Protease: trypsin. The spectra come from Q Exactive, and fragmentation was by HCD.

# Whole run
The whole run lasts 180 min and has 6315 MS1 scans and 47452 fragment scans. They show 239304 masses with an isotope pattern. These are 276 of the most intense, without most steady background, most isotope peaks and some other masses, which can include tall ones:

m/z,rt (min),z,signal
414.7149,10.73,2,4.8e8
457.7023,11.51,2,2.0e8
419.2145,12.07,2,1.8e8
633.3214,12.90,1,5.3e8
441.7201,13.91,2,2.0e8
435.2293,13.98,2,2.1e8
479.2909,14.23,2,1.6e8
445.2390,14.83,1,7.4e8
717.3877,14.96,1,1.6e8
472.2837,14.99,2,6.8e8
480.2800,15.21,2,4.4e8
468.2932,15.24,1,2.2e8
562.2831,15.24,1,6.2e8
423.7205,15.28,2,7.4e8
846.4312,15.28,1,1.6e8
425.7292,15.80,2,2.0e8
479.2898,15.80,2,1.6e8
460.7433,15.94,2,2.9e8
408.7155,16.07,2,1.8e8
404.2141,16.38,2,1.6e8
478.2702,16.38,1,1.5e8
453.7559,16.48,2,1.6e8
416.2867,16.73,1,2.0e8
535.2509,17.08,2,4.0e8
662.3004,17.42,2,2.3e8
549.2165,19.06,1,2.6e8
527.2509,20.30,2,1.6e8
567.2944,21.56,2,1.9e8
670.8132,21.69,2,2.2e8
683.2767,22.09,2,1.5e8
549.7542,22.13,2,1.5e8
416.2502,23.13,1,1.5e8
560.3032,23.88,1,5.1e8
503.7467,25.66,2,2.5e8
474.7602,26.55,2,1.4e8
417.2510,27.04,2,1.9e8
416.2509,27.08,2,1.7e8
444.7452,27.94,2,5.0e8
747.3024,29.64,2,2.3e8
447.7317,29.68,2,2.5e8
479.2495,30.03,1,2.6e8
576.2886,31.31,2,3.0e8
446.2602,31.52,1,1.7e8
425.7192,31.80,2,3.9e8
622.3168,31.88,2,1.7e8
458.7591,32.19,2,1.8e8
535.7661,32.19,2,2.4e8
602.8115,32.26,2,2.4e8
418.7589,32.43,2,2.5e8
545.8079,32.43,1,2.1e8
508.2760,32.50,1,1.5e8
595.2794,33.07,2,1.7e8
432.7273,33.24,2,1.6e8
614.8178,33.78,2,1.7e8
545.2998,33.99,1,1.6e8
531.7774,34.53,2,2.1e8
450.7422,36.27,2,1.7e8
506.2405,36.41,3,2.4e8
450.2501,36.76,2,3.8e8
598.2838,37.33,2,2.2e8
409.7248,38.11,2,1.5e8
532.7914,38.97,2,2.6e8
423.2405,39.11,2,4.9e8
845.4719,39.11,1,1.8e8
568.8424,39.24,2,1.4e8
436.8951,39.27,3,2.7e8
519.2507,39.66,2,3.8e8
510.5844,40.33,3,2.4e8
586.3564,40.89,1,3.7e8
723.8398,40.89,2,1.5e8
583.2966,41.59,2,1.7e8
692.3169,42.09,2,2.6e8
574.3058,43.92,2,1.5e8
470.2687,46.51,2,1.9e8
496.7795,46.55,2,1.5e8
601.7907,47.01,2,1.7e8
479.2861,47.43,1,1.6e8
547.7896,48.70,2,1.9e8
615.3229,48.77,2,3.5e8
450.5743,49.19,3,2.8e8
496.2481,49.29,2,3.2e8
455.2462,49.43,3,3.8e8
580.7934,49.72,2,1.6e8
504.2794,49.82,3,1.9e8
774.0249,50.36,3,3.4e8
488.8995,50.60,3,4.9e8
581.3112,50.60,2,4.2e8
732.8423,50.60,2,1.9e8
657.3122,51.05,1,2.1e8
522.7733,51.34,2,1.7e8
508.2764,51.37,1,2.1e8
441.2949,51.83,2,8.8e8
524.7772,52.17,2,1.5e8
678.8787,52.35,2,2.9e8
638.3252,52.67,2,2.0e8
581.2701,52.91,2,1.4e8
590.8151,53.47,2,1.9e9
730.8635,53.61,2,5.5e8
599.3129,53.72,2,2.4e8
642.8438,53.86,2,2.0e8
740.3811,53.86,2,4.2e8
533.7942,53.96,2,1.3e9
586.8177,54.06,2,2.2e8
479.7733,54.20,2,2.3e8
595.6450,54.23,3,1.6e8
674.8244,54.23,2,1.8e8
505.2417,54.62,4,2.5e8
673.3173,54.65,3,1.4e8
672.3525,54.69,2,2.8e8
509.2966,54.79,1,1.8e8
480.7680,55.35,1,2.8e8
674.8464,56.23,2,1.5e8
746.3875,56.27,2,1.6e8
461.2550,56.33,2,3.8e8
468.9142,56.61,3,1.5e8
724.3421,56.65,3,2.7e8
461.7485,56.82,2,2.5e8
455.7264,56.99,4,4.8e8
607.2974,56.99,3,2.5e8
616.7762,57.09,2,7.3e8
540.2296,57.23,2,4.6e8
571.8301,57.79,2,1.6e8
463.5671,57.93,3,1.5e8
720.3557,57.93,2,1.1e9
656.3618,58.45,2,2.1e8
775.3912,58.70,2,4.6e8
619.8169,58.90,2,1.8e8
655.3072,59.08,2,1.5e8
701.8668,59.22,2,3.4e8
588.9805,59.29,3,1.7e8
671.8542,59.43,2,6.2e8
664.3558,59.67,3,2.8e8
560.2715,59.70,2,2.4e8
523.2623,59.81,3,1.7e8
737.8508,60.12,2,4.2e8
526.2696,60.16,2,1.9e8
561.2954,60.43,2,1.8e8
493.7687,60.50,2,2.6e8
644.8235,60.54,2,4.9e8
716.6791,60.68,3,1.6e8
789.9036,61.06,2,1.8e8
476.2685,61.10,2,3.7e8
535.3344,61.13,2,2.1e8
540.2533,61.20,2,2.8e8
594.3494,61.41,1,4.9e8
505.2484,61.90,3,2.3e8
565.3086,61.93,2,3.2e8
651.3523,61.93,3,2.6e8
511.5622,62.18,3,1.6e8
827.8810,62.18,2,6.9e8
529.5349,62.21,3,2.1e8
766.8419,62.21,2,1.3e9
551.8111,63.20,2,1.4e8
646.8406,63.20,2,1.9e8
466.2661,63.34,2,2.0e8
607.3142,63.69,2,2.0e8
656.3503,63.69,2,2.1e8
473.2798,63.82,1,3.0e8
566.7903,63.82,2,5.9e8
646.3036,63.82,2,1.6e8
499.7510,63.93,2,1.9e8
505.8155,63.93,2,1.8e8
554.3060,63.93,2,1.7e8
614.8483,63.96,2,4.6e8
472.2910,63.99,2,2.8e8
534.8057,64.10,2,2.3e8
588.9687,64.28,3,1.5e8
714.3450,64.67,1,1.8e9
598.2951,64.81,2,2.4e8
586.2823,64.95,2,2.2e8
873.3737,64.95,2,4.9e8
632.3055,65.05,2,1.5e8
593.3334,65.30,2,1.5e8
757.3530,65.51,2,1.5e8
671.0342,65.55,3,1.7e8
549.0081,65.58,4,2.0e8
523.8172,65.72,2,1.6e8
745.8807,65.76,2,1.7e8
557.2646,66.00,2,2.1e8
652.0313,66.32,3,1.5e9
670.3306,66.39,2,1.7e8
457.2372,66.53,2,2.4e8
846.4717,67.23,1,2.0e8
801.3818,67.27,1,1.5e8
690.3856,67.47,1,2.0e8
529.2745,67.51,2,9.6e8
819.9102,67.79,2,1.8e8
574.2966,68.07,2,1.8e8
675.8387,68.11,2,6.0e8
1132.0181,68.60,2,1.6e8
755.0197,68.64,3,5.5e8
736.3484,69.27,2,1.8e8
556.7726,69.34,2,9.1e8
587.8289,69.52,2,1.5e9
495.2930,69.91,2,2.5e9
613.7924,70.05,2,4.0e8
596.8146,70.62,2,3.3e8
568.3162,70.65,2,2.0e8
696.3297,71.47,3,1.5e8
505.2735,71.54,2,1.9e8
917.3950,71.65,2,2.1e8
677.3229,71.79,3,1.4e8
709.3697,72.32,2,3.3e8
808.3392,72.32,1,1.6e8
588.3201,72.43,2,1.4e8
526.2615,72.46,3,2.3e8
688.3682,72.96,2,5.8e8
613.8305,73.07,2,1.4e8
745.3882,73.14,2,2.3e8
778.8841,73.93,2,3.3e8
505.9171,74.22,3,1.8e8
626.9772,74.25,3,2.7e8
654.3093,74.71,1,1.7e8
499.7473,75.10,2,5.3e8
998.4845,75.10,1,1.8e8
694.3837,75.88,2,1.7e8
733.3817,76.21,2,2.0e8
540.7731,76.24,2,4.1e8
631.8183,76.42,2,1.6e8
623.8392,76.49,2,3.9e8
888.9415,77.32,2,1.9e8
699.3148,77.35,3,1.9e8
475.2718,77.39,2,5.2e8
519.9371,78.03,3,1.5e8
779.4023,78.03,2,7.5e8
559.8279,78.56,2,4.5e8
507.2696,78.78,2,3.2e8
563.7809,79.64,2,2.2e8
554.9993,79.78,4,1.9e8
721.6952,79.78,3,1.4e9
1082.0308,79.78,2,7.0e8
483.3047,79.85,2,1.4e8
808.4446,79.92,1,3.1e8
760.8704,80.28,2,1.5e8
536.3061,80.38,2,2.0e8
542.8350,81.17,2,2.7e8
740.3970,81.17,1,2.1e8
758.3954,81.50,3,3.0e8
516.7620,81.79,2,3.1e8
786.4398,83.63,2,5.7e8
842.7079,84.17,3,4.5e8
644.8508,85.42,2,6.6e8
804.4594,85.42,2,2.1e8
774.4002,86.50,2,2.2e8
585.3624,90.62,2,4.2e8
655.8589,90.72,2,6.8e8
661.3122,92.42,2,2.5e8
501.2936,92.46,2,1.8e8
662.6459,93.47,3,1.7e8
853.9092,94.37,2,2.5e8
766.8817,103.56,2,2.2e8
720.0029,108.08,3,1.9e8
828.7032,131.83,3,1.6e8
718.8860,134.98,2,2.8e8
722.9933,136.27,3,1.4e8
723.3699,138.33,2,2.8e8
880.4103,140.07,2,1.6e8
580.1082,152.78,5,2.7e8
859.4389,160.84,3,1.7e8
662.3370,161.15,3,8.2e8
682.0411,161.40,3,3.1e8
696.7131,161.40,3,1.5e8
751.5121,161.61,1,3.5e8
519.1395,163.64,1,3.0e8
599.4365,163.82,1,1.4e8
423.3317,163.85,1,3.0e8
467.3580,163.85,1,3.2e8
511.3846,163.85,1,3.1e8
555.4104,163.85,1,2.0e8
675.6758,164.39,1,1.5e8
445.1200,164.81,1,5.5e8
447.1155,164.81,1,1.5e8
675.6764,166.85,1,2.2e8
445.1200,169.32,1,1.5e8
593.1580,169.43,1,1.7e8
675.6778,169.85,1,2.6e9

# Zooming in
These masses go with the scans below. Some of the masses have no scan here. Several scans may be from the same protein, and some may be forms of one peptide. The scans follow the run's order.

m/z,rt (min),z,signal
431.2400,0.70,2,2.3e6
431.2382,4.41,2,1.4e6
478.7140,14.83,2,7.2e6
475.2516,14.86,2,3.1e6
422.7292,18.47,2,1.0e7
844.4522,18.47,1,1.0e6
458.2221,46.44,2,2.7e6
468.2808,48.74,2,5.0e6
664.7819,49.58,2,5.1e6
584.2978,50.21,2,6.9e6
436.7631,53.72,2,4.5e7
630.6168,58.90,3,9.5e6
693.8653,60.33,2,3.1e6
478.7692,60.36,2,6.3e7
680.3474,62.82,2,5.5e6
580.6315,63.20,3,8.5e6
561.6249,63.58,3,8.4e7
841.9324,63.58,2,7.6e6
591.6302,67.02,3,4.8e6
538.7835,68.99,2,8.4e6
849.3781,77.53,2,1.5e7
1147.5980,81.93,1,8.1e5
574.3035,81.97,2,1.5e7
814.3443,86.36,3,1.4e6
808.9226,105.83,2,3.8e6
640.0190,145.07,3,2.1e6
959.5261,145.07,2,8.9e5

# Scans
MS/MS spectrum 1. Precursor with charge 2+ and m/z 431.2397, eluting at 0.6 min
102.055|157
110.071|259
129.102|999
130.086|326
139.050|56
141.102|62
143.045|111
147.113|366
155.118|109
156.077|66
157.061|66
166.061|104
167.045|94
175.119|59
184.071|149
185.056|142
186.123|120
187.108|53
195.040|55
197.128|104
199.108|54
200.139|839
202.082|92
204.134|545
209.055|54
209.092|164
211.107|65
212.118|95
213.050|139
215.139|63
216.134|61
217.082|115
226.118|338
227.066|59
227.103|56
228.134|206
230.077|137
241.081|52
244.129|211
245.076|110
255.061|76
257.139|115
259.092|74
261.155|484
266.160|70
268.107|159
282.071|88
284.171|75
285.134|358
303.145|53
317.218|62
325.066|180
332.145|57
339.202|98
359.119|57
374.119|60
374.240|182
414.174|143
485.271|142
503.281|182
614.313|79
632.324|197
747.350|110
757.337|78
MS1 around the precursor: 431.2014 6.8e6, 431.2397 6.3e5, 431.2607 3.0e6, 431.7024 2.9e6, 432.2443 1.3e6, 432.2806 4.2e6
Peak assignments:
- 147.113: y1 +K
- 261.155: y2 +N
- 374.240: y3 +L
- 503.281: y4 +E
- 632.324: y5 +E
- 129.102: y1-H2O
- 130.086: y1-NH3
- 244.129: y2-NH3
- 485.271: y4-H2O
- 614.313: y5-H2O
- 102.055: E immonium
Possible sequences:
  KTEELNK	probable, 90%

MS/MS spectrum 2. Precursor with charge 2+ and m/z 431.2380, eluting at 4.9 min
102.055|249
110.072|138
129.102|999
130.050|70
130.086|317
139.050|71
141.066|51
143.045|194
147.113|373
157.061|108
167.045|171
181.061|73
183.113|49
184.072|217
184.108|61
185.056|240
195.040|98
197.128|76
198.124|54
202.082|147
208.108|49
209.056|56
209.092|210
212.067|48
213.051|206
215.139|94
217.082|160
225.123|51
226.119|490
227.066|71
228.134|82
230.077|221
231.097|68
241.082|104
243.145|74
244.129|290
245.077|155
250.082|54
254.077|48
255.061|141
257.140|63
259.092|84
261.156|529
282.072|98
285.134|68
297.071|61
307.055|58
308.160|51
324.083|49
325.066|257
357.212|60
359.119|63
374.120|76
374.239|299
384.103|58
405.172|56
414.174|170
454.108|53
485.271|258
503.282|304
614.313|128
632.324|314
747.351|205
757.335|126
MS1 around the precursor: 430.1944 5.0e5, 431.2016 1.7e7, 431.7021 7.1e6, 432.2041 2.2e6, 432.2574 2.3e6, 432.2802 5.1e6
Same precursor as scan 1, but 4 min later. Recurring here: scan 1's y1, y2, y3, y4 and y5.
Peak assignments:
- 147.113: y1 +K
- 261.156: y2 +N
- 374.239: y3 +L
- 503.282: y4 +E
- 632.324: y5 +E
- 129.102: y1-H2O
- 130.086: y1-NH3
- 243.145: y2-H2O
- 244.129: y2-NH3
- 357.212: y3-NH3
- 485.271: y4-H2O
- 614.313: y5-H2O
- 102.055: E immonium
Possible sequences:
  KTEELNK	probable, 95%

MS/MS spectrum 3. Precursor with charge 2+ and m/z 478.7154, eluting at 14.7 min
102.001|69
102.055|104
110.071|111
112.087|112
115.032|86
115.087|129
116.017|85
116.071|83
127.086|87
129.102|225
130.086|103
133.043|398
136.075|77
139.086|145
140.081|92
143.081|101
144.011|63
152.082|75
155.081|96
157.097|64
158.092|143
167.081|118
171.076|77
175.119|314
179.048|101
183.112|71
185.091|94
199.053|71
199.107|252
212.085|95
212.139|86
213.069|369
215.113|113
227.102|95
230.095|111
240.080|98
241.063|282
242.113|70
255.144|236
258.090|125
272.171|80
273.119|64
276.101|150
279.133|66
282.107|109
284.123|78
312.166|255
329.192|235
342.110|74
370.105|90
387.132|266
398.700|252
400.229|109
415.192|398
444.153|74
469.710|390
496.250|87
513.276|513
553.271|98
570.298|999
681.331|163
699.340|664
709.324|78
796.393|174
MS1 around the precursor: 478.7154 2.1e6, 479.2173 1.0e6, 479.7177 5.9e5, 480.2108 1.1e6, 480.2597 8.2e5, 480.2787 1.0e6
Peak assignments: none
Possible sequences: no peptide assigned

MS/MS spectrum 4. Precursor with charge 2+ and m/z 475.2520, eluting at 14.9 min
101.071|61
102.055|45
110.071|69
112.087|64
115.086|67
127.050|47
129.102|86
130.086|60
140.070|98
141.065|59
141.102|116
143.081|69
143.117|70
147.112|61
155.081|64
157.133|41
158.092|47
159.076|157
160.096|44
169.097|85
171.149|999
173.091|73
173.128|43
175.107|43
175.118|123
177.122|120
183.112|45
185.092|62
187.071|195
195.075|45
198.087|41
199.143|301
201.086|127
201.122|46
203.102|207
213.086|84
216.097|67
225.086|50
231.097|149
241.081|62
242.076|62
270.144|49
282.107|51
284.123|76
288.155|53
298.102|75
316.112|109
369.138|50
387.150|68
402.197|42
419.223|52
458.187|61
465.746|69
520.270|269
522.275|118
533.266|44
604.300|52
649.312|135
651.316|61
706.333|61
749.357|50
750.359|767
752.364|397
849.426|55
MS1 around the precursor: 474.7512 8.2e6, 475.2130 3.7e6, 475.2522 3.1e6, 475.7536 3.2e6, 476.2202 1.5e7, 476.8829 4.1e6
Peak assignments:
- 147.112: y1 +K
- 750.359: y7
- 402.197: b8 2+
- 129.102: y1-H2O
- 130.086: y1-NH3
- 201.122: y2-NH3
- 288.155: y3-NH3
- 604.300: y6-NH3
- 183.112: b2-NH3
- 101.071: Q immonium
- 102.055: E immonium
Possible sequences:
  KAESQTSAK	uncertain, 45%
  VMKGEAASR with an M+1 precursor	outside chance, 10%

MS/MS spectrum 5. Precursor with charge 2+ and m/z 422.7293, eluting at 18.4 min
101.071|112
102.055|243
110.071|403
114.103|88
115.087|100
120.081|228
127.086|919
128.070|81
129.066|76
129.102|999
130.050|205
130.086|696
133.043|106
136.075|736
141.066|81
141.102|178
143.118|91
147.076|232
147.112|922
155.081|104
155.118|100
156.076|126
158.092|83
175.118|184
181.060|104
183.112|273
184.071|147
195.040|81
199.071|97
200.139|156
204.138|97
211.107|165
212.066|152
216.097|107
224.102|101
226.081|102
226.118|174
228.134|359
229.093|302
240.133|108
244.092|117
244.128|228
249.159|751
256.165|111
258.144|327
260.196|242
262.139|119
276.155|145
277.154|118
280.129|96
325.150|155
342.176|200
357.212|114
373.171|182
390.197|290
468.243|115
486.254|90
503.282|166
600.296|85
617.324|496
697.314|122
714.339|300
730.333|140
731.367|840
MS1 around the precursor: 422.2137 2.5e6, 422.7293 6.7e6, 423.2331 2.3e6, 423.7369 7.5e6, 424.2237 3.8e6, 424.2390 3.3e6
Peak assignments:
- 147.112: y1 +K
- 276.155: y2 +E
- 390.197: y3 +N
- 503.282: y4 +L
- 617.324: y5 +N
- 731.367: y6 +N
- 228.134: b2 +IN
- 342.176: b3 +N
- 129.102: y1-H2O
- 130.086: y1-NH3
- 258.144: y2-H2O
- 373.171: y3-NH3
- 486.254: y4-NH3
- 600.296: y5-NH3
- 714.339: y6-NH3
- 211.107: b2-NH3
- 325.150: b3-NH3
- 200.139: a2
- 102.055: E immonium
Possible sequences:
  INNLNEK	probable, 95%

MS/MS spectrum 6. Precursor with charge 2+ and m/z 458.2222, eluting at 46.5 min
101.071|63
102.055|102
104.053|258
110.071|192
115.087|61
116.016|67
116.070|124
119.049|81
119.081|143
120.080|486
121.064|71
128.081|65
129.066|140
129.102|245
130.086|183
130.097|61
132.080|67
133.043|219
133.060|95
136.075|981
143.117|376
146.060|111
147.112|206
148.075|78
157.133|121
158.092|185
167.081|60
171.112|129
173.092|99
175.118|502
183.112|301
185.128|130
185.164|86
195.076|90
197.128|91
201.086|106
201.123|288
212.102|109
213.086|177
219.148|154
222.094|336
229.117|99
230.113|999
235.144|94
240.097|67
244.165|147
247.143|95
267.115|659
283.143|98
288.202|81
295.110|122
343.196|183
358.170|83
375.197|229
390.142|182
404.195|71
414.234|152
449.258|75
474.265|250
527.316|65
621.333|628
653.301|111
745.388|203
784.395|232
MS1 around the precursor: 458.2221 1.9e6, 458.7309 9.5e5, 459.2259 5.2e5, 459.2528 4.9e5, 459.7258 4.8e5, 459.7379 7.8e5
Peak assignments:
- 175.118: y1 +R
- 288.202: y2 +L
- 474.265: y4 +EG
- 621.333: y5 +F
- 295.110: b2 +M(+15.99)F
- 158.092: y1-NH3
- 267.115: a2
- 102.055: E immonium
- 104.053: M immonium
- 120.080: F immonium
Possible sequences:
  M(+15.99)FFEGLR	uncertain, 55%

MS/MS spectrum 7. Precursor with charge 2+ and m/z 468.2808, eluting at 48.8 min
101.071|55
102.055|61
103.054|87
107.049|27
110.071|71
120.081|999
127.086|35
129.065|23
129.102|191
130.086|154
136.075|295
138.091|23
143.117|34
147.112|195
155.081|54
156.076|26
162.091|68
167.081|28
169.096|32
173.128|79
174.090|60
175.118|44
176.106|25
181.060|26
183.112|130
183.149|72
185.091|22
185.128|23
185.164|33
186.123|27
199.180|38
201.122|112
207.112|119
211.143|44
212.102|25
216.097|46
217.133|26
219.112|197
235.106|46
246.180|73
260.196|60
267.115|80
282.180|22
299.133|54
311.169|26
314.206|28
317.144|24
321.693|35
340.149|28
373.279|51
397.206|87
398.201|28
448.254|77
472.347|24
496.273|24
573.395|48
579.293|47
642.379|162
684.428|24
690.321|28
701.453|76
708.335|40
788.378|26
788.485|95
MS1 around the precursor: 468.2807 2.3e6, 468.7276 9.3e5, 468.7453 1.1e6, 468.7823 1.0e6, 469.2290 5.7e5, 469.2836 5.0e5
Peak assignments:
- 147.112: y1 +K
- 260.196: y2 +L
- 448.254: y4 +GM
- 788.485: y7 +AIR
- 219.112: b2 +FA
- 129.102: y1-H2O
- 130.086: y1-NH3
- 120.081: F immonium
Possible sequences:
  FAIRGMLK	favoured, 65%

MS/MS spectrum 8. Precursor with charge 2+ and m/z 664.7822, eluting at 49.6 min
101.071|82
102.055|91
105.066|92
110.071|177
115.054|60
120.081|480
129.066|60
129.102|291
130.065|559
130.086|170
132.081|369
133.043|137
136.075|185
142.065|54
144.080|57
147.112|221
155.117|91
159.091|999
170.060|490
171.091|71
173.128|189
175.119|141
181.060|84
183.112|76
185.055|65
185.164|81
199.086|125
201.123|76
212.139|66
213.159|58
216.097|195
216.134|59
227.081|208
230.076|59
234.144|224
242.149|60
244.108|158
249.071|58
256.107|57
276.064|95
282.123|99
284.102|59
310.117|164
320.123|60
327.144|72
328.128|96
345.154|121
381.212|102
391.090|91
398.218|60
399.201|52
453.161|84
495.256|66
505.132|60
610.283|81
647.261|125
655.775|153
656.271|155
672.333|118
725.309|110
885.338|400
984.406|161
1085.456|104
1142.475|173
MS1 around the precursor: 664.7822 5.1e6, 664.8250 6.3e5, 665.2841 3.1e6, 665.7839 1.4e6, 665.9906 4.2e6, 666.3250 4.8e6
Peak assignments:
- 147.112: y1 +K
- 234.144: y2 +S
- 381.212: y3 +F
- 495.256: y4 +N
- 610.283: y5 +D
- 725.309: y6 +D
- 885.338: y7 +C(+57.02)
- 984.406: y8 +V
- 1085.456: y9 +T
- 1142.475: y10 +G
- 244.108: b2 +WG
- 345.154: b3 +T
- 129.102: y1-H2O
- 130.086: y1-NH3
- 216.134: y2-H2O
- 327.144: b3-H2O
- 655.775: p-H2O 2+
- 656.271: p-NH3 2+
- 173.128: int TV-CO
- 183.112: int TV-H2O
- 201.123: int TV
- 230.076: int DN
- 276.064: int C(+57.02)D
- 391.090: int C(+57.02)DD
- 505.132: int C(+57.02)DDN
- 120.081: F immonium
- 133.043: C(cam) immonium
- 159.091: W immonium
Possible sequences:
  WGTVC(+57.02)DDNFSK	secure, 99%

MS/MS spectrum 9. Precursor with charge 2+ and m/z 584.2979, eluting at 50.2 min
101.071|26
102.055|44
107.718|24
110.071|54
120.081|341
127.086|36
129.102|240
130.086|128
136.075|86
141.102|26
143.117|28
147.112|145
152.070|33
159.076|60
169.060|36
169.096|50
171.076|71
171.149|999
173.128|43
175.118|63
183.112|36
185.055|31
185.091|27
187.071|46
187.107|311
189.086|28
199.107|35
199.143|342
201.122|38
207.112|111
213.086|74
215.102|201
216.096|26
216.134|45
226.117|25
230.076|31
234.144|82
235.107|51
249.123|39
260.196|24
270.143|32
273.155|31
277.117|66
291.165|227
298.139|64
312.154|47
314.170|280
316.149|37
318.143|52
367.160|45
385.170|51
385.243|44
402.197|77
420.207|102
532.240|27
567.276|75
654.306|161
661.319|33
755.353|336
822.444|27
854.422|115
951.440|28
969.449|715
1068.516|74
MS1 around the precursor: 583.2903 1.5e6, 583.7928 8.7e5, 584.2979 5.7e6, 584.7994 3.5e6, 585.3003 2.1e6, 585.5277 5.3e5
Peak assignments:
- 147.112: y1 +K
- 234.144: y2 +S
- 291.165: y3 +G
- 420.207: y4 +E
- 567.276: y5 +F
- 654.306: y6 +S
- 755.353: y7 +T
- 854.422: y8 +V
- 969.449: y9 +D
- 1068.516: y10 +V
- 199.143: b2 +VV
- 314.170: b3 +D
- 129.102: y1-H2O
- 130.086: y1-NH3
- 216.134: y2-H2O
- 273.155: y3-H2O
- 402.197: y4-H2O
- 951.440: y9-H2O
- 171.149: a2
- 159.076: int EG-CO
- 169.060: int EG-H2O
- 171.076: int TS-H2O
- 173.128: int VT-CO
- 183.112: int VT-H2O
- 187.071: int EG
- 187.107: int VD-CO
- 189.086: int TS
- 201.122: int VT
- 207.112: int SF-CO
- 215.102: int VD
- 235.107: int SF
- 249.123: int FE-CO
- 277.117: int FE
- 298.139: int DVT-H2O
- 316.149: int DVT
- 102.055: E immonium
- 120.081: F immonium
Possible sequences:
  VVDVTSFEGSK	secure, 99%

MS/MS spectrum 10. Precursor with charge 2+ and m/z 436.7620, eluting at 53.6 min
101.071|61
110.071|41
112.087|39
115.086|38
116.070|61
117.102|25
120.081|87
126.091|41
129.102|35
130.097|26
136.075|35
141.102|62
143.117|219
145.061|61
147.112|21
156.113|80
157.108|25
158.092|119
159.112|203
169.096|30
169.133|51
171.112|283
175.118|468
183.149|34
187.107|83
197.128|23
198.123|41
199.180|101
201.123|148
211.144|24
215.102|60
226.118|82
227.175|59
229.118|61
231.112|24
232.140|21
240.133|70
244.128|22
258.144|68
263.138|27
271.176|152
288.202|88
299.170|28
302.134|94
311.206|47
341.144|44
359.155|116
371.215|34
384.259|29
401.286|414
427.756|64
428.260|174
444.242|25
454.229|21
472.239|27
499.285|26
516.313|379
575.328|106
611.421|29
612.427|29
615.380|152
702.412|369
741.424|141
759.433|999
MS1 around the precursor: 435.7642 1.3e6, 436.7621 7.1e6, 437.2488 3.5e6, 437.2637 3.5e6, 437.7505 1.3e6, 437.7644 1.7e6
Peak assignments:
- 175.118: y1 +R
- 288.202: y2 +L
- 401.286: y3 +I
- 516.313: y4 +D
- 615.380: y5 +V
- 702.412: y6 +S
- 759.433: y7 +G
- 171.112: b2 +IG
- 258.144: b3 +S
- 472.239: b5 +VD
- 157.108: y1-H2O
- 158.092: y1-NH3
- 271.176: y2-NH3
- 384.259: y3-NH3
- 499.285: y4-NH3
- 741.424: y7-H2O
- 371.215: y7-H2O 2+
- 240.133: b3-H2O
- 454.229: b5-H2O
- 143.117: a2
- 444.242: a5
- 427.756: p-H2O 2+
- 145.061: int GS
- 159.112: int SV-CO
- 169.096: int SV-H2O
- 187.107: int SV
- 199.180: int IL-CO
- 201.123: int DI-CO
- 215.102: int VD
- 226.118: int GSV-H2O
- 227.175: int IL
- 229.118: int DI
- 244.128: int GSV
- 302.134: int SVD
- 359.155: int GSVD
- 112.087: R-NH3 immonium
Possible sequences:
  IGSVDILR	secure, 99%

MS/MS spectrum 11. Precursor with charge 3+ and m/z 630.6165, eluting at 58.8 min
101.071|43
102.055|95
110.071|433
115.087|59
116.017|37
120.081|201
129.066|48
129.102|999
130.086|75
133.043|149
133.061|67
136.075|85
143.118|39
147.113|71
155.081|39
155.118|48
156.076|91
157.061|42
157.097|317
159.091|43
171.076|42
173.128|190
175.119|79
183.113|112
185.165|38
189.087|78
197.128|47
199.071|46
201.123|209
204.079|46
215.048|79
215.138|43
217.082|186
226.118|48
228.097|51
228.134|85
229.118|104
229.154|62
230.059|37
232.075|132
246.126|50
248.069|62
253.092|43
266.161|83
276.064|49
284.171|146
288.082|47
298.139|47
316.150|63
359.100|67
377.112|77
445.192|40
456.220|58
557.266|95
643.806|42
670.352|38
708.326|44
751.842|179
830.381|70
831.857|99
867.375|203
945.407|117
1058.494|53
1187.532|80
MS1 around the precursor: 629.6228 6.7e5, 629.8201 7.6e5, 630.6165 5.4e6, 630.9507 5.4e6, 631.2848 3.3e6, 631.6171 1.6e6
Peak assignments:
- 147.113: y1 +K
- 284.171: y2 +H
- 456.220: y4 +GD
- 557.266: y5 +T
- 670.352: y6 +L
- 830.381: y7 +C(+57.02)
- 945.407: y8 +D
- 1058.494: y9 +I
- 1187.532: y10 +E
- 643.806: y11 2+ +V
- 708.326: y12 2+ +E
- 751.842: y13 2+ +S
- 831.857: y14 2+ +C(+57.02)
- 867.375: y15 2+ +A
- 157.097: b2 +GV
- 228.134: b3 +A
- 130.086: y1-NH3
- 266.161: y2-H2O
- 129.102: a2
- 189.087: int SE-CO
- 197.128: int LT-H2O
- 199.071: int SE-H2O
- 201.123: int EV-CO
- 204.079: int AC(+57.02)-CO
- 215.138: int LT
- 217.082: int SE
- 229.118: int EV
- 230.059: int C(+57.02)S-H2O
- 232.075: int AC(+57.02)
- 248.069: int C(+57.02)S
- 253.092: int DH
- 276.064: int DC(+57.02)
- 298.139: int SEV-H2O
- 316.150: int SEV
- 359.100: int C(+57.02)SE-H2O
- 377.112: int C(+57.02)SE
- 445.192: int SEVE
- 102.055: E immonium
- 110.071: H immonium
- 133.043: C(cam) immonium
Possible sequences:
  GVAC(+57.02)SEVEIDC(+57.02)LTGDHK	secure, 99%

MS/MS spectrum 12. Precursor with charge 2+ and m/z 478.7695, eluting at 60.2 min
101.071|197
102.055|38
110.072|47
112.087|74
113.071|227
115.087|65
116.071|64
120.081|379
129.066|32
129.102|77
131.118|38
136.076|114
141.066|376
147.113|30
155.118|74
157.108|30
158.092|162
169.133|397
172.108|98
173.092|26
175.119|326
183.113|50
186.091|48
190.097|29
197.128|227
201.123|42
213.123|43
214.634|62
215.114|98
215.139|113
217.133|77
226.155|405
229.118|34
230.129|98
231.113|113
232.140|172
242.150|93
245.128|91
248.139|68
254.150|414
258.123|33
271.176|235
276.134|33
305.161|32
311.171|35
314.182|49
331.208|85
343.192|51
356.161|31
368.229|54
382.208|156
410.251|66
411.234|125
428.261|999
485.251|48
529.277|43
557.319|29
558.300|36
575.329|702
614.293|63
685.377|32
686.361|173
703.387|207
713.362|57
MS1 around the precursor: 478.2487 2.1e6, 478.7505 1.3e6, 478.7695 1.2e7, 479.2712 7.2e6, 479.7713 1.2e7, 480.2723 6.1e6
Peak assignments:
- 147.113: y1 +K
- 575.329: y4 +WKN
- 703.387: y5 +Q
- 254.150: b3 +VGP
- 382.208: b4 +Q
- 557.319: y4-H2O
- 558.300: y4-NH3
- 686.361: y5-NH3
- 129.102: a2
- 226.155: a3
- 101.071: Q immonium
Possible sequences:
  VGPQWKNK	favoured, 75%

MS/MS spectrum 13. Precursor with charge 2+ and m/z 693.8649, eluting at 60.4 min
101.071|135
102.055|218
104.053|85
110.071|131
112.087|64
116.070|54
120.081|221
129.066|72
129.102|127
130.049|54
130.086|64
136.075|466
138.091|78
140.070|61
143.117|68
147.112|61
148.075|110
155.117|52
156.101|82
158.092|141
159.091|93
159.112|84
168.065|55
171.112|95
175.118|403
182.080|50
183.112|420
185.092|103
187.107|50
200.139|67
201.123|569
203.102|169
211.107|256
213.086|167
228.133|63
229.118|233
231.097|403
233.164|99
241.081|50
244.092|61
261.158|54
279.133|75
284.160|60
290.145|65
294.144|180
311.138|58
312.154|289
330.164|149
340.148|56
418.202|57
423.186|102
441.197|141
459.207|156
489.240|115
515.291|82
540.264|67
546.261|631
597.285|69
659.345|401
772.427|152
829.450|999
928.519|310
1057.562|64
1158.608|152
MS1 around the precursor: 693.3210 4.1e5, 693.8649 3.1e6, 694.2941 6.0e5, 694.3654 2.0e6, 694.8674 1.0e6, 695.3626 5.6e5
Peak assignments:
- 175.118: y1 +R
- 290.145: y2 +D
- 418.202: y3 +Q
- 489.240: y4 +A
- 546.261: y5 +G
- 659.345: y6 +L
- 772.427: y7 +L
- 829.450: y8 +G
- 928.519: y9 +V
- 1057.562: y10 +E
- 1158.608: y11 +T
- 229.118: b2 +EV
- 330.164: b3 +T
- 459.207: b4 +E
- 158.092: y1-NH3
- 211.107: b2-H2O
- 312.154: b3-H2O
- 441.197: b4-H2O
- 540.264: b5-H2O
- 597.285: b6-H2O
- 102.055: a1
- 201.123: a2
- 129.066: int GA
- 143.117: int GL-CO
- 171.112: int GL
- 203.102: int TE-CO
- 213.086: int TE-H2O
- 231.097: int TE
- 244.092: int QD
- 101.071: Q immonium
- 112.087: R-NH3 immonium
Possible sequences:
  EVTEVGLLGAQDR	secure, 99%

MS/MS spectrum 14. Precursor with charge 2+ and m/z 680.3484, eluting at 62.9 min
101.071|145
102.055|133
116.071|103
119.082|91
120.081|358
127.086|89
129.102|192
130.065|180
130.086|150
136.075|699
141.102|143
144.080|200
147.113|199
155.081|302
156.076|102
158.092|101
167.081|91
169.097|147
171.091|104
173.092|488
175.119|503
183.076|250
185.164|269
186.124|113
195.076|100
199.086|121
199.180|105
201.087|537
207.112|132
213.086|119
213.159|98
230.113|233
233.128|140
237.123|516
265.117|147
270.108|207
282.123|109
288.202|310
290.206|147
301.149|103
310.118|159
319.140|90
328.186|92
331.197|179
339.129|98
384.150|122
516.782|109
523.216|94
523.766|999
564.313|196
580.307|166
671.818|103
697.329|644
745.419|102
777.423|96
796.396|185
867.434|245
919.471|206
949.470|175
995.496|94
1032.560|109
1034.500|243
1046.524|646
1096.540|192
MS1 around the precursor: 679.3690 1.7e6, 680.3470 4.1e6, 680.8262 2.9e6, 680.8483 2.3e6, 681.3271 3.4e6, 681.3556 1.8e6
Peak assignments:
- 147.113: y1 +K
- 564.313: y5
- 777.423: y7 +NV
- 949.470: y9 +GD
- 1046.524: y10 +P
- 523.766: y10 2+
- 580.307: y11 2+ +L
- 201.087: b2 +EA
- 129.102: y1-H2O
- 130.086: y1-NH3
- 183.076: b2-H2O
- 102.055: a1
- 173.092: a2
- 270.108: int PGD
- 319.140: int GFN
- 384.150: int PGDN
- 120.081: F immonium
Possible sequences:
  EALPGDNVGFNVK	secure, 99%

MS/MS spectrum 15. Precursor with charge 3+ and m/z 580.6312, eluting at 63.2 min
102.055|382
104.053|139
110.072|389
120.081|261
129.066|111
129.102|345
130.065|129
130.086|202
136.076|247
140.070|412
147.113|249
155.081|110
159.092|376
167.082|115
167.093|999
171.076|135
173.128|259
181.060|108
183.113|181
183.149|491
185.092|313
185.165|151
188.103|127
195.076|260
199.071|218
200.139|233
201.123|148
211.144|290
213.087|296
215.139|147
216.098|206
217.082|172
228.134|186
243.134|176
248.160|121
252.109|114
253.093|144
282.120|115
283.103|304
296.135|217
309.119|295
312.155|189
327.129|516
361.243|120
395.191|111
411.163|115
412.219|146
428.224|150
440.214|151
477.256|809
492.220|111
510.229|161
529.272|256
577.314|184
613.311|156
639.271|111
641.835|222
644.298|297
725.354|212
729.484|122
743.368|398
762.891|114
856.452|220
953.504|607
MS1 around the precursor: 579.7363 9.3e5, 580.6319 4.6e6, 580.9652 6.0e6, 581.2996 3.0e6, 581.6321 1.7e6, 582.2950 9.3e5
Peak assignments:
- 147.113: y1 +K
- 428.224: y3 +H(+57.02)S
- 529.272: y4 +T
- 644.298: y5 +D
- 743.368: y6 +V
- 856.452: y7 +L
- 953.504: y8 +P
- 477.256: y8 2+
- 577.314: y10 2+ +SL
- 641.835: y11 2+ +E
- 129.102: y1-H2O
- 130.086: y1-NH3
- 725.354: y6-H2O
- 213.087: b2-H2O
- 327.129: b3-H2O
- 440.214: b4-H2O
- 102.055: a1
- 411.163: int DTH(+57.02)
- 510.229: int VDTH(+57.02)
- 110.072: H immonium
Possible sequences:
  ETNLESLPLVDTH(+57.02)SK	favoured, 75%

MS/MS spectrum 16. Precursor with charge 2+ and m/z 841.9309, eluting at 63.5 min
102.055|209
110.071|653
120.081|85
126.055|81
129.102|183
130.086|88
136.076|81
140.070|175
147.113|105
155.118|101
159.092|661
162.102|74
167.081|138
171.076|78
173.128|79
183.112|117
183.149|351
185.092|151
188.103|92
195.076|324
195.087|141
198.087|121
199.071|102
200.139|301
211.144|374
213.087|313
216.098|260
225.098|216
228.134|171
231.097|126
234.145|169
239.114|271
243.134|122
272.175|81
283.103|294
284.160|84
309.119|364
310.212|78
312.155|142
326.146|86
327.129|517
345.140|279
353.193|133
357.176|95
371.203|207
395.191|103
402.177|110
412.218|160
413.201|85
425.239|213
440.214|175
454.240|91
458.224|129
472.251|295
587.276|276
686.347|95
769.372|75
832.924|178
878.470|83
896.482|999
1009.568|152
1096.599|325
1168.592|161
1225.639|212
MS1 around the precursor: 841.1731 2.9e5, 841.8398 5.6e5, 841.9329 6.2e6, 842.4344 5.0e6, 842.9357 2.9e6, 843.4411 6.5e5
Peak assignments:
- 147.113: y1 +K
- 234.145: y2 +S
- 371.203: y3 +H
- 472.251: y4 +T
- 686.347: y6 +VD
- 896.482: y8 +PL
- 1009.568: y9 +L
- 1225.639: y11 +ES
- 231.097: b2 +ET
- 345.140: b3 +N
- 458.224: b4 +L
- 129.102: y1-H2O
- 130.086: y1-NH3
- 353.193: y3-H2O
- 454.240: y4-H2O
- 878.470: y8-H2O
- 213.087: b2-H2O
- 327.129: b3-H2O
- 440.214: b4-H2O
- 769.372: b7-H2O
- 102.055: a1
- 832.924: p-H2O 2+
- 183.149: int LP-CO
- 188.103: int TN-CO
- 198.087: int TN-H2O
- 200.139: int NL-CO
- 211.144: int LP
- 216.098: int TN
- 225.098: int HS
- 228.134: int NL
- 239.114: int TH
- 243.134: int LE
- 310.212: int PLV
- 326.146: int THS
- 357.176: int NLE
- 425.239: int PLVD
- 110.071: H immonium
Possible sequences:
  ETNLESLPLVDTHSK	secure, 99%

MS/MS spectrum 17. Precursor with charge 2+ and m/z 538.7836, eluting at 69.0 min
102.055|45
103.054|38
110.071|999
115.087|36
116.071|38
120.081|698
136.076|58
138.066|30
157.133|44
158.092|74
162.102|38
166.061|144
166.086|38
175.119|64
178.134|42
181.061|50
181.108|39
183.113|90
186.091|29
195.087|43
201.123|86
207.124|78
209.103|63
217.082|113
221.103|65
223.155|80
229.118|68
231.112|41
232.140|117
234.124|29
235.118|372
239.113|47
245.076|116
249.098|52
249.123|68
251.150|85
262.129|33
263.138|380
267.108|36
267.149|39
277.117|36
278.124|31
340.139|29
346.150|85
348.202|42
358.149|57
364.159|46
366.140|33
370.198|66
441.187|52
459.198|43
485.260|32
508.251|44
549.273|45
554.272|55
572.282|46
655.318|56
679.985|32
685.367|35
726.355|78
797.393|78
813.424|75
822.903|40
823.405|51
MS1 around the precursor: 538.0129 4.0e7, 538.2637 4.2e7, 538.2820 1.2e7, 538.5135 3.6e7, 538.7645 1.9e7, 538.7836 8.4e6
Peak assignments: none
Possible sequences: not identified

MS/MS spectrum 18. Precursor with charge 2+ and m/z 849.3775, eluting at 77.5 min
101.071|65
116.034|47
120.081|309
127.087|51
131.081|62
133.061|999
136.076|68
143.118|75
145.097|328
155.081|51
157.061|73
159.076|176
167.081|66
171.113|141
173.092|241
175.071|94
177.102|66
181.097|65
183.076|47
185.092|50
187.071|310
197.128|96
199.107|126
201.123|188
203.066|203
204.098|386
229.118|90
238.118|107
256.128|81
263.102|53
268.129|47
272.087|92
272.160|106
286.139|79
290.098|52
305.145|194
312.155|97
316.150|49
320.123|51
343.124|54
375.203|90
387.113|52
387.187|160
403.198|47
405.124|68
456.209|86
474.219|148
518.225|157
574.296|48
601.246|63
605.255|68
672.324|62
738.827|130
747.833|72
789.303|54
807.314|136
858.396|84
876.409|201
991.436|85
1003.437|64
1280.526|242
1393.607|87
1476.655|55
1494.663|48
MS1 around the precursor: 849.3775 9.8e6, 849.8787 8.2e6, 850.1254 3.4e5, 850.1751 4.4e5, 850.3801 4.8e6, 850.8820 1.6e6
Peak assignments:
- 133.061: y1 +N
- 204.098: y2 +A
- 305.145: y3 +T
- 159.076: b2 +TG
- 272.160: b3 +L
- 387.187: b4 +D
- 474.219: b5 +S
- 672.324: b7 +PT
- 876.409: b9 +GF
- 991.436: b10 +D
- 1280.526: b13 +SSD
- 1393.607: b14 +I
- 1494.663: b15 +T
- 116.034: y1-NH3
- 187.071: y2-NH3
- 456.209: b5-H2O
- 858.396: b9-H2O
- 1476.655: b15-H2O
- 131.081: a2
- 143.118: int GL-CO
- 145.097: int TA-CO
- 155.081: int TA-H2O
- 157.061: int SS-H2O
- 167.081: int SP-H2O
- 171.113: int GL
- 173.092: int TA
- 175.071: int SS
- 181.097: int PT-H2O
- 185.092: int SP
- 199.107: int PT
- 201.123: int LD-CO
- 203.066: int DS
- 229.118: int LD
- 238.118: int PTG-H2O
- 256.128: int PTG
- 263.102: int FD
- 272.087: int DSS-H2O
- 286.139: int GLD
- 290.098: int DSS
- 316.150: int LDS
- 320.123: int GFD
- 403.198: int PTGF
- 405.124: int DSSD
- 518.225: int PTGFD
- 605.255: int PTGFDS
- 120.081: F immonium
Possible sequences:
  TGLDSPTGFDSSDITAN	secure, 99%

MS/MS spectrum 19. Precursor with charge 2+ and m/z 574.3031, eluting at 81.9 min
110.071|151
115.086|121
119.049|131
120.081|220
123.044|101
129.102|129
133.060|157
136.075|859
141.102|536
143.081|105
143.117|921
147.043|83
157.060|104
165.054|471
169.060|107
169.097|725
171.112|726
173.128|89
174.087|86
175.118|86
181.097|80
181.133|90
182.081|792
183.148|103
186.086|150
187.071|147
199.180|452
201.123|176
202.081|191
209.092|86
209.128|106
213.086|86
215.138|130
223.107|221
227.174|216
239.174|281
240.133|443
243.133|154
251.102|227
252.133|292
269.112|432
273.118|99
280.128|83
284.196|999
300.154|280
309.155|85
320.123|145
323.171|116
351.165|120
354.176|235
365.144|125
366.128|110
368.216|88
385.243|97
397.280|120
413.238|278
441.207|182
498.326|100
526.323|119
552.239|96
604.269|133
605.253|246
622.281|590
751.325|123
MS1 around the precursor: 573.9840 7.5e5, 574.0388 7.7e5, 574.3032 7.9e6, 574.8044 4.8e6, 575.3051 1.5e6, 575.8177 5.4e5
Peak assignments:
- 182.081: y1 +Y
- 269.112: y2 +S
- 622.281: y6
- 751.325: y7 +E
- 171.112: b2 +GL
- 284.196: b3 +L
- 397.280: b4 +I
- 526.323: b5 +E
- 251.102: y2-H2O
- 365.144: y3-H2O
- 366.128: y3-NH3
- 604.269: y6-H2O
- 605.253: y6-NH3
- 143.117: a2
- 498.326: a5
- 115.086: int AA-CO
- 141.102: int PA-CO
- 143.081: int AA
- 169.097: int PA
- 174.087: int NS-CO
- 186.086: int AN
- 199.180: int LL-CO
- 202.081: int NS
- 215.138: int IE-CO
- 227.174: int LL
- 240.133: int PAA
- 243.133: int IE
- 273.118: int ANS
- 354.176: int PAAN
- 441.207: int PAANS
- 136.075: Y immonium
Possible sequences:
  GLLIEPAANSY	secure, 99%

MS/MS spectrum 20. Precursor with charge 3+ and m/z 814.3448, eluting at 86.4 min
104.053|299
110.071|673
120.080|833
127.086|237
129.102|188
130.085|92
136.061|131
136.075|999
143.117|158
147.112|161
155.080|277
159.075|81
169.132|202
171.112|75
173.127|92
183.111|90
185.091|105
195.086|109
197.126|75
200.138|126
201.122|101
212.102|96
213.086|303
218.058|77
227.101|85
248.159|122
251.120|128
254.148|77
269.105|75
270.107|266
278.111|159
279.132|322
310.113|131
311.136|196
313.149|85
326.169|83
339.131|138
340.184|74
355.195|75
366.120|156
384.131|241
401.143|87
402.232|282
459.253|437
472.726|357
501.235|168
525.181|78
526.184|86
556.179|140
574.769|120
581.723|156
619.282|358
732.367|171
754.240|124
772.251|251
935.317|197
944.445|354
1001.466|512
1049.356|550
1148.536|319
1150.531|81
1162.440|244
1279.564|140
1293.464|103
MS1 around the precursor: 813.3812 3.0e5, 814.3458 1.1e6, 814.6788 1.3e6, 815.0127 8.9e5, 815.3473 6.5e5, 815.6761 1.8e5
Peak assignments:
- 147.112: y1 +K
- 248.159: y2 +T
- 402.232: y4 +PG
- 459.253: y5 +G
- 619.282: y6 +C(+57.02)
- 732.367: y7 +I
- 944.445: y9 +PD
- 472.726: y9 2+
- 1001.466: y10 +G
- 501.235: y10 2+
- 1148.536: y11 +F
- 574.769: y11 2+
- 1279.564: y12 +M
- 384.131: b3 +DMH
- 556.179: b5 +GD
- 772.251: b7 +SE
- 935.317: b8 +Y
- 1049.356: b9 +N
- 525.181: b9 2+
- 1162.440: b10 +I
- 581.723: b10 2+
- 129.102: y1-H2O
- 130.085: y1-NH3
- 366.120: b3-H2O
- 754.240: b7-H2O
- 127.086: int GP-CO
- 155.080: int GP
- 159.075: int GT
- 185.091: int PD-CO
- 195.086: int HG
- 212.102: int GPG
- 213.086: int PD
- 218.058: int C(+57.02)G
- 269.105: int MH
- 270.107: int GPD
- 278.111: int YN
- 310.113: int HGD
- 313.149: int GPGT
- 326.169: int PDI
- 104.053: M immonium
- 110.071: H immonium
- 120.080: F immonium
- 136.075: Y immonium
Possible sequences:
  DMHGDSEYNIMFGPDIC(+57.02)GPGTK	secure, 99%

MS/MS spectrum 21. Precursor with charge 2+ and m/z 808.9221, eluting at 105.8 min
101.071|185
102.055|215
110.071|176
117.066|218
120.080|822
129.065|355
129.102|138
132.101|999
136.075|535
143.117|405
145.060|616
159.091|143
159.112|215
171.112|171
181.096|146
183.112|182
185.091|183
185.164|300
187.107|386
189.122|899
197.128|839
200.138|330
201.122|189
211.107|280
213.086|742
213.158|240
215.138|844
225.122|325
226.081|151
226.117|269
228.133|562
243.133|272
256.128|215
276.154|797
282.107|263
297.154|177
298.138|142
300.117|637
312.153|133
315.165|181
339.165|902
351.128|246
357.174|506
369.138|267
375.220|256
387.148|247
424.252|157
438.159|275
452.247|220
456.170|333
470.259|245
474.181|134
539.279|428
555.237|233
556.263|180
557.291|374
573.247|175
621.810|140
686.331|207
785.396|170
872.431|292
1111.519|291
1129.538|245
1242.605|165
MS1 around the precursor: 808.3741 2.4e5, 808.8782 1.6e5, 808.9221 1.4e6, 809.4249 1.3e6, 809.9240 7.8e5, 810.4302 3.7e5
Peak assignments:
- 132.101: y1 +L
- 189.122: y2 +G
- 276.154: y3 +S
- 375.220: y4 +V
- 243.133: b2 +EI
- 357.174: b3 +N
- 470.259: b4 +L
- 557.291: b5 +S
- 1129.538: b11
- 1242.605: b12 +I
- 171.112: y2-H2O
- 225.122: b2-H2O
- 339.165: b3-H2O
- 452.247: b4-H2O
- 539.279: b5-H2O
- 1111.519: b11-H2O
- 102.055: a1
- 215.138: a2
- 282.107: int SPD-H2O
- 297.154: int NLS-H2O
- 300.117: int SPD
- 315.165: int NLS
- 387.148: int SPDS
- 474.181: int PDSSS
- 573.247: int PDSSSV
Possible sequences:
  EINLSPDSSSVIVSGL	secure, 99%

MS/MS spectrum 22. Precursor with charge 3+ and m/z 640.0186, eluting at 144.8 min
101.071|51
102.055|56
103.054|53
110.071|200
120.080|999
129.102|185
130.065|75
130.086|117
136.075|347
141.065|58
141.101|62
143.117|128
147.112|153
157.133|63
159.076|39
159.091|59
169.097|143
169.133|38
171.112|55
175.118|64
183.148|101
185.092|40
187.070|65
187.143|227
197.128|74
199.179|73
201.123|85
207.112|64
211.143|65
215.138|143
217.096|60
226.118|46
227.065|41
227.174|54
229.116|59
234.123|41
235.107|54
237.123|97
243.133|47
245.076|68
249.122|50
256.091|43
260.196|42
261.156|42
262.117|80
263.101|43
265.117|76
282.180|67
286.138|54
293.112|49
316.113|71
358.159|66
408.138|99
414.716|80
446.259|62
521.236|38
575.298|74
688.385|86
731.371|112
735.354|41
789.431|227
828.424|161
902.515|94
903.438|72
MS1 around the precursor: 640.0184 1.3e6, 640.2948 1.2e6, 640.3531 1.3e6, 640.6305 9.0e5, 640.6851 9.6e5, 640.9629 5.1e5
Peak assignments:
- 147.112: y1 +K
- 260.196: y2 +I
- 446.259: y4 +DA
- 575.298: y5 +Q(+0.98)
- 688.385: y6 +I
- 789.431: y7 +T
- 902.515: y8 +I
- 215.138: b2 +IT
- 735.354: b6
- 903.438: b8 +PA
- 129.102: y1-H2O
- 130.086: y1-NH3
- 197.128: b2-H2O
- 187.143: a2
- 282.180: int LPA
- 316.113: int Q(+0.98)DA
- 358.159: int EDL
- 408.138: int YED
- 102.055: E immonium
- 136.075: Y immonium
Possible sequences:
  ITYEDLPAIITIQ(+0.98)DAIK	secure, 99%

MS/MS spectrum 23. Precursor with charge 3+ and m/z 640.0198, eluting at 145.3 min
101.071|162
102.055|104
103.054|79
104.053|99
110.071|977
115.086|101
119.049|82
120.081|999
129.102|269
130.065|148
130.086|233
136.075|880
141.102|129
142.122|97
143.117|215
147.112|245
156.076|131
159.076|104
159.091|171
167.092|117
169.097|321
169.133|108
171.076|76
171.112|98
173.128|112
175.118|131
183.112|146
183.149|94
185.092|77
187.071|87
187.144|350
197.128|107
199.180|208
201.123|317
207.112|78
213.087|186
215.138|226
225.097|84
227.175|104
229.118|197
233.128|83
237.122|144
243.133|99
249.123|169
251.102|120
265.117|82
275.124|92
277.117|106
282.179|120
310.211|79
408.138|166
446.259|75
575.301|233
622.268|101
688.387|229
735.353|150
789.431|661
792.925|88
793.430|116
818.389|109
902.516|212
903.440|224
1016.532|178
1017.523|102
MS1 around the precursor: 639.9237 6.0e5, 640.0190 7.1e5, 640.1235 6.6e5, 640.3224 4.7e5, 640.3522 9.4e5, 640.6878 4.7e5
The same precursor as scan 22. The peaks in common include that scan's b6, b8, y1, y4, y5, y6, y7 and y8.
Peak assignments:
- 147.112: y1 +K
- 446.259: y4 +DAI
- 575.301: y5 +Q(+0.98)
- 688.387: y6 +I
- 789.431: y7 +T
- 902.516: y8 +I
- 215.138: b2 +IT
- 622.268: b5 +YED
- 735.353: b6 +L
- 903.440: b8 +PA
- 1016.532: b9 +I
- 129.102: y1-H2O
- 130.086: y1-NH3
- 197.128: b2-H2O
- 187.144: a2
- 282.179: int LPA
- 408.138: int YED
- 102.055: E immonium
- 136.075: Y immonium
Possible sequences:
  ITYEDLPAIITIQ(+0.98)DAIK	secure, 99%

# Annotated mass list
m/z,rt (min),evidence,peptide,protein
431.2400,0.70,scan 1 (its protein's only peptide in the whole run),KTEELNK,"KRT16 of Homo sapiens (or a close relative), a contaminant (rests on one peptide)"
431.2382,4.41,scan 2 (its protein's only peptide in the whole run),KTEELNK,"KRT16 of Homo sapiens (or a close relative), a contaminant (rests on one peptide)"
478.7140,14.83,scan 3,unassigned,-
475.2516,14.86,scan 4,KAESQTSAK (only a guess),-
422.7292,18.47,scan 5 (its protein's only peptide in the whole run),INNLNEK,Bm4907 (A0A0K0JGP2) (rests on one peptide)
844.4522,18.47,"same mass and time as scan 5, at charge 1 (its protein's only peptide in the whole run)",INNLNEK,Bm4907 (A0A0K0JGP2) (rests on one peptide)
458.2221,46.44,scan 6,M(+15.99)FFEGLR (uncertain),-
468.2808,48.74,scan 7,FAIRGMLK (uncertain),-
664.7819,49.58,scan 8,WGTVC(+57.02)DDNFSK,-
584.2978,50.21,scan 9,VVDVTSFEGSK,-
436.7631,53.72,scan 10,IGSVDILR,-
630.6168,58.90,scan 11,GVAC(+57.02)SEVEIDC(+57.02)LTGDHK,-
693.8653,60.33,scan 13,EVTEVGLLGAQDR,-
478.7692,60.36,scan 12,VGPQWKNK (uncertain),-
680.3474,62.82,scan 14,EALPGDNVGFNVK,Elongation factor 1-alpha (A0A1I9G191)
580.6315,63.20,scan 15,ETNLESLPLVDTH(+57.02)SK (uncertain),-
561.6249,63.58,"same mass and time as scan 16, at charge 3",ETNLESLPLVDTHSK,-
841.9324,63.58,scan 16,ETNLESLPLVDTHSK,-
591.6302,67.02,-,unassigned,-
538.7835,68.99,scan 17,unassigned,-
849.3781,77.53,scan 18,TGLDSPTGFDSSDITAN,-
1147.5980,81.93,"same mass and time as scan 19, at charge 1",GLLIEPAANSY,-
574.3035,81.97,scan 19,GLLIEPAANSY,-
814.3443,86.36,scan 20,DMHGDSEYNIMFGPDIC(+57.02)GPGTK,-
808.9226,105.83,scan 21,EINLSPDSSSVIVSGL,-
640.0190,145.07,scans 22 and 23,ITYEDLPAIITIQ(+0.98)DAIK,-
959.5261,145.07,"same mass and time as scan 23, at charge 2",ITYEDLPAIITIQ(+0.98)DAIK,-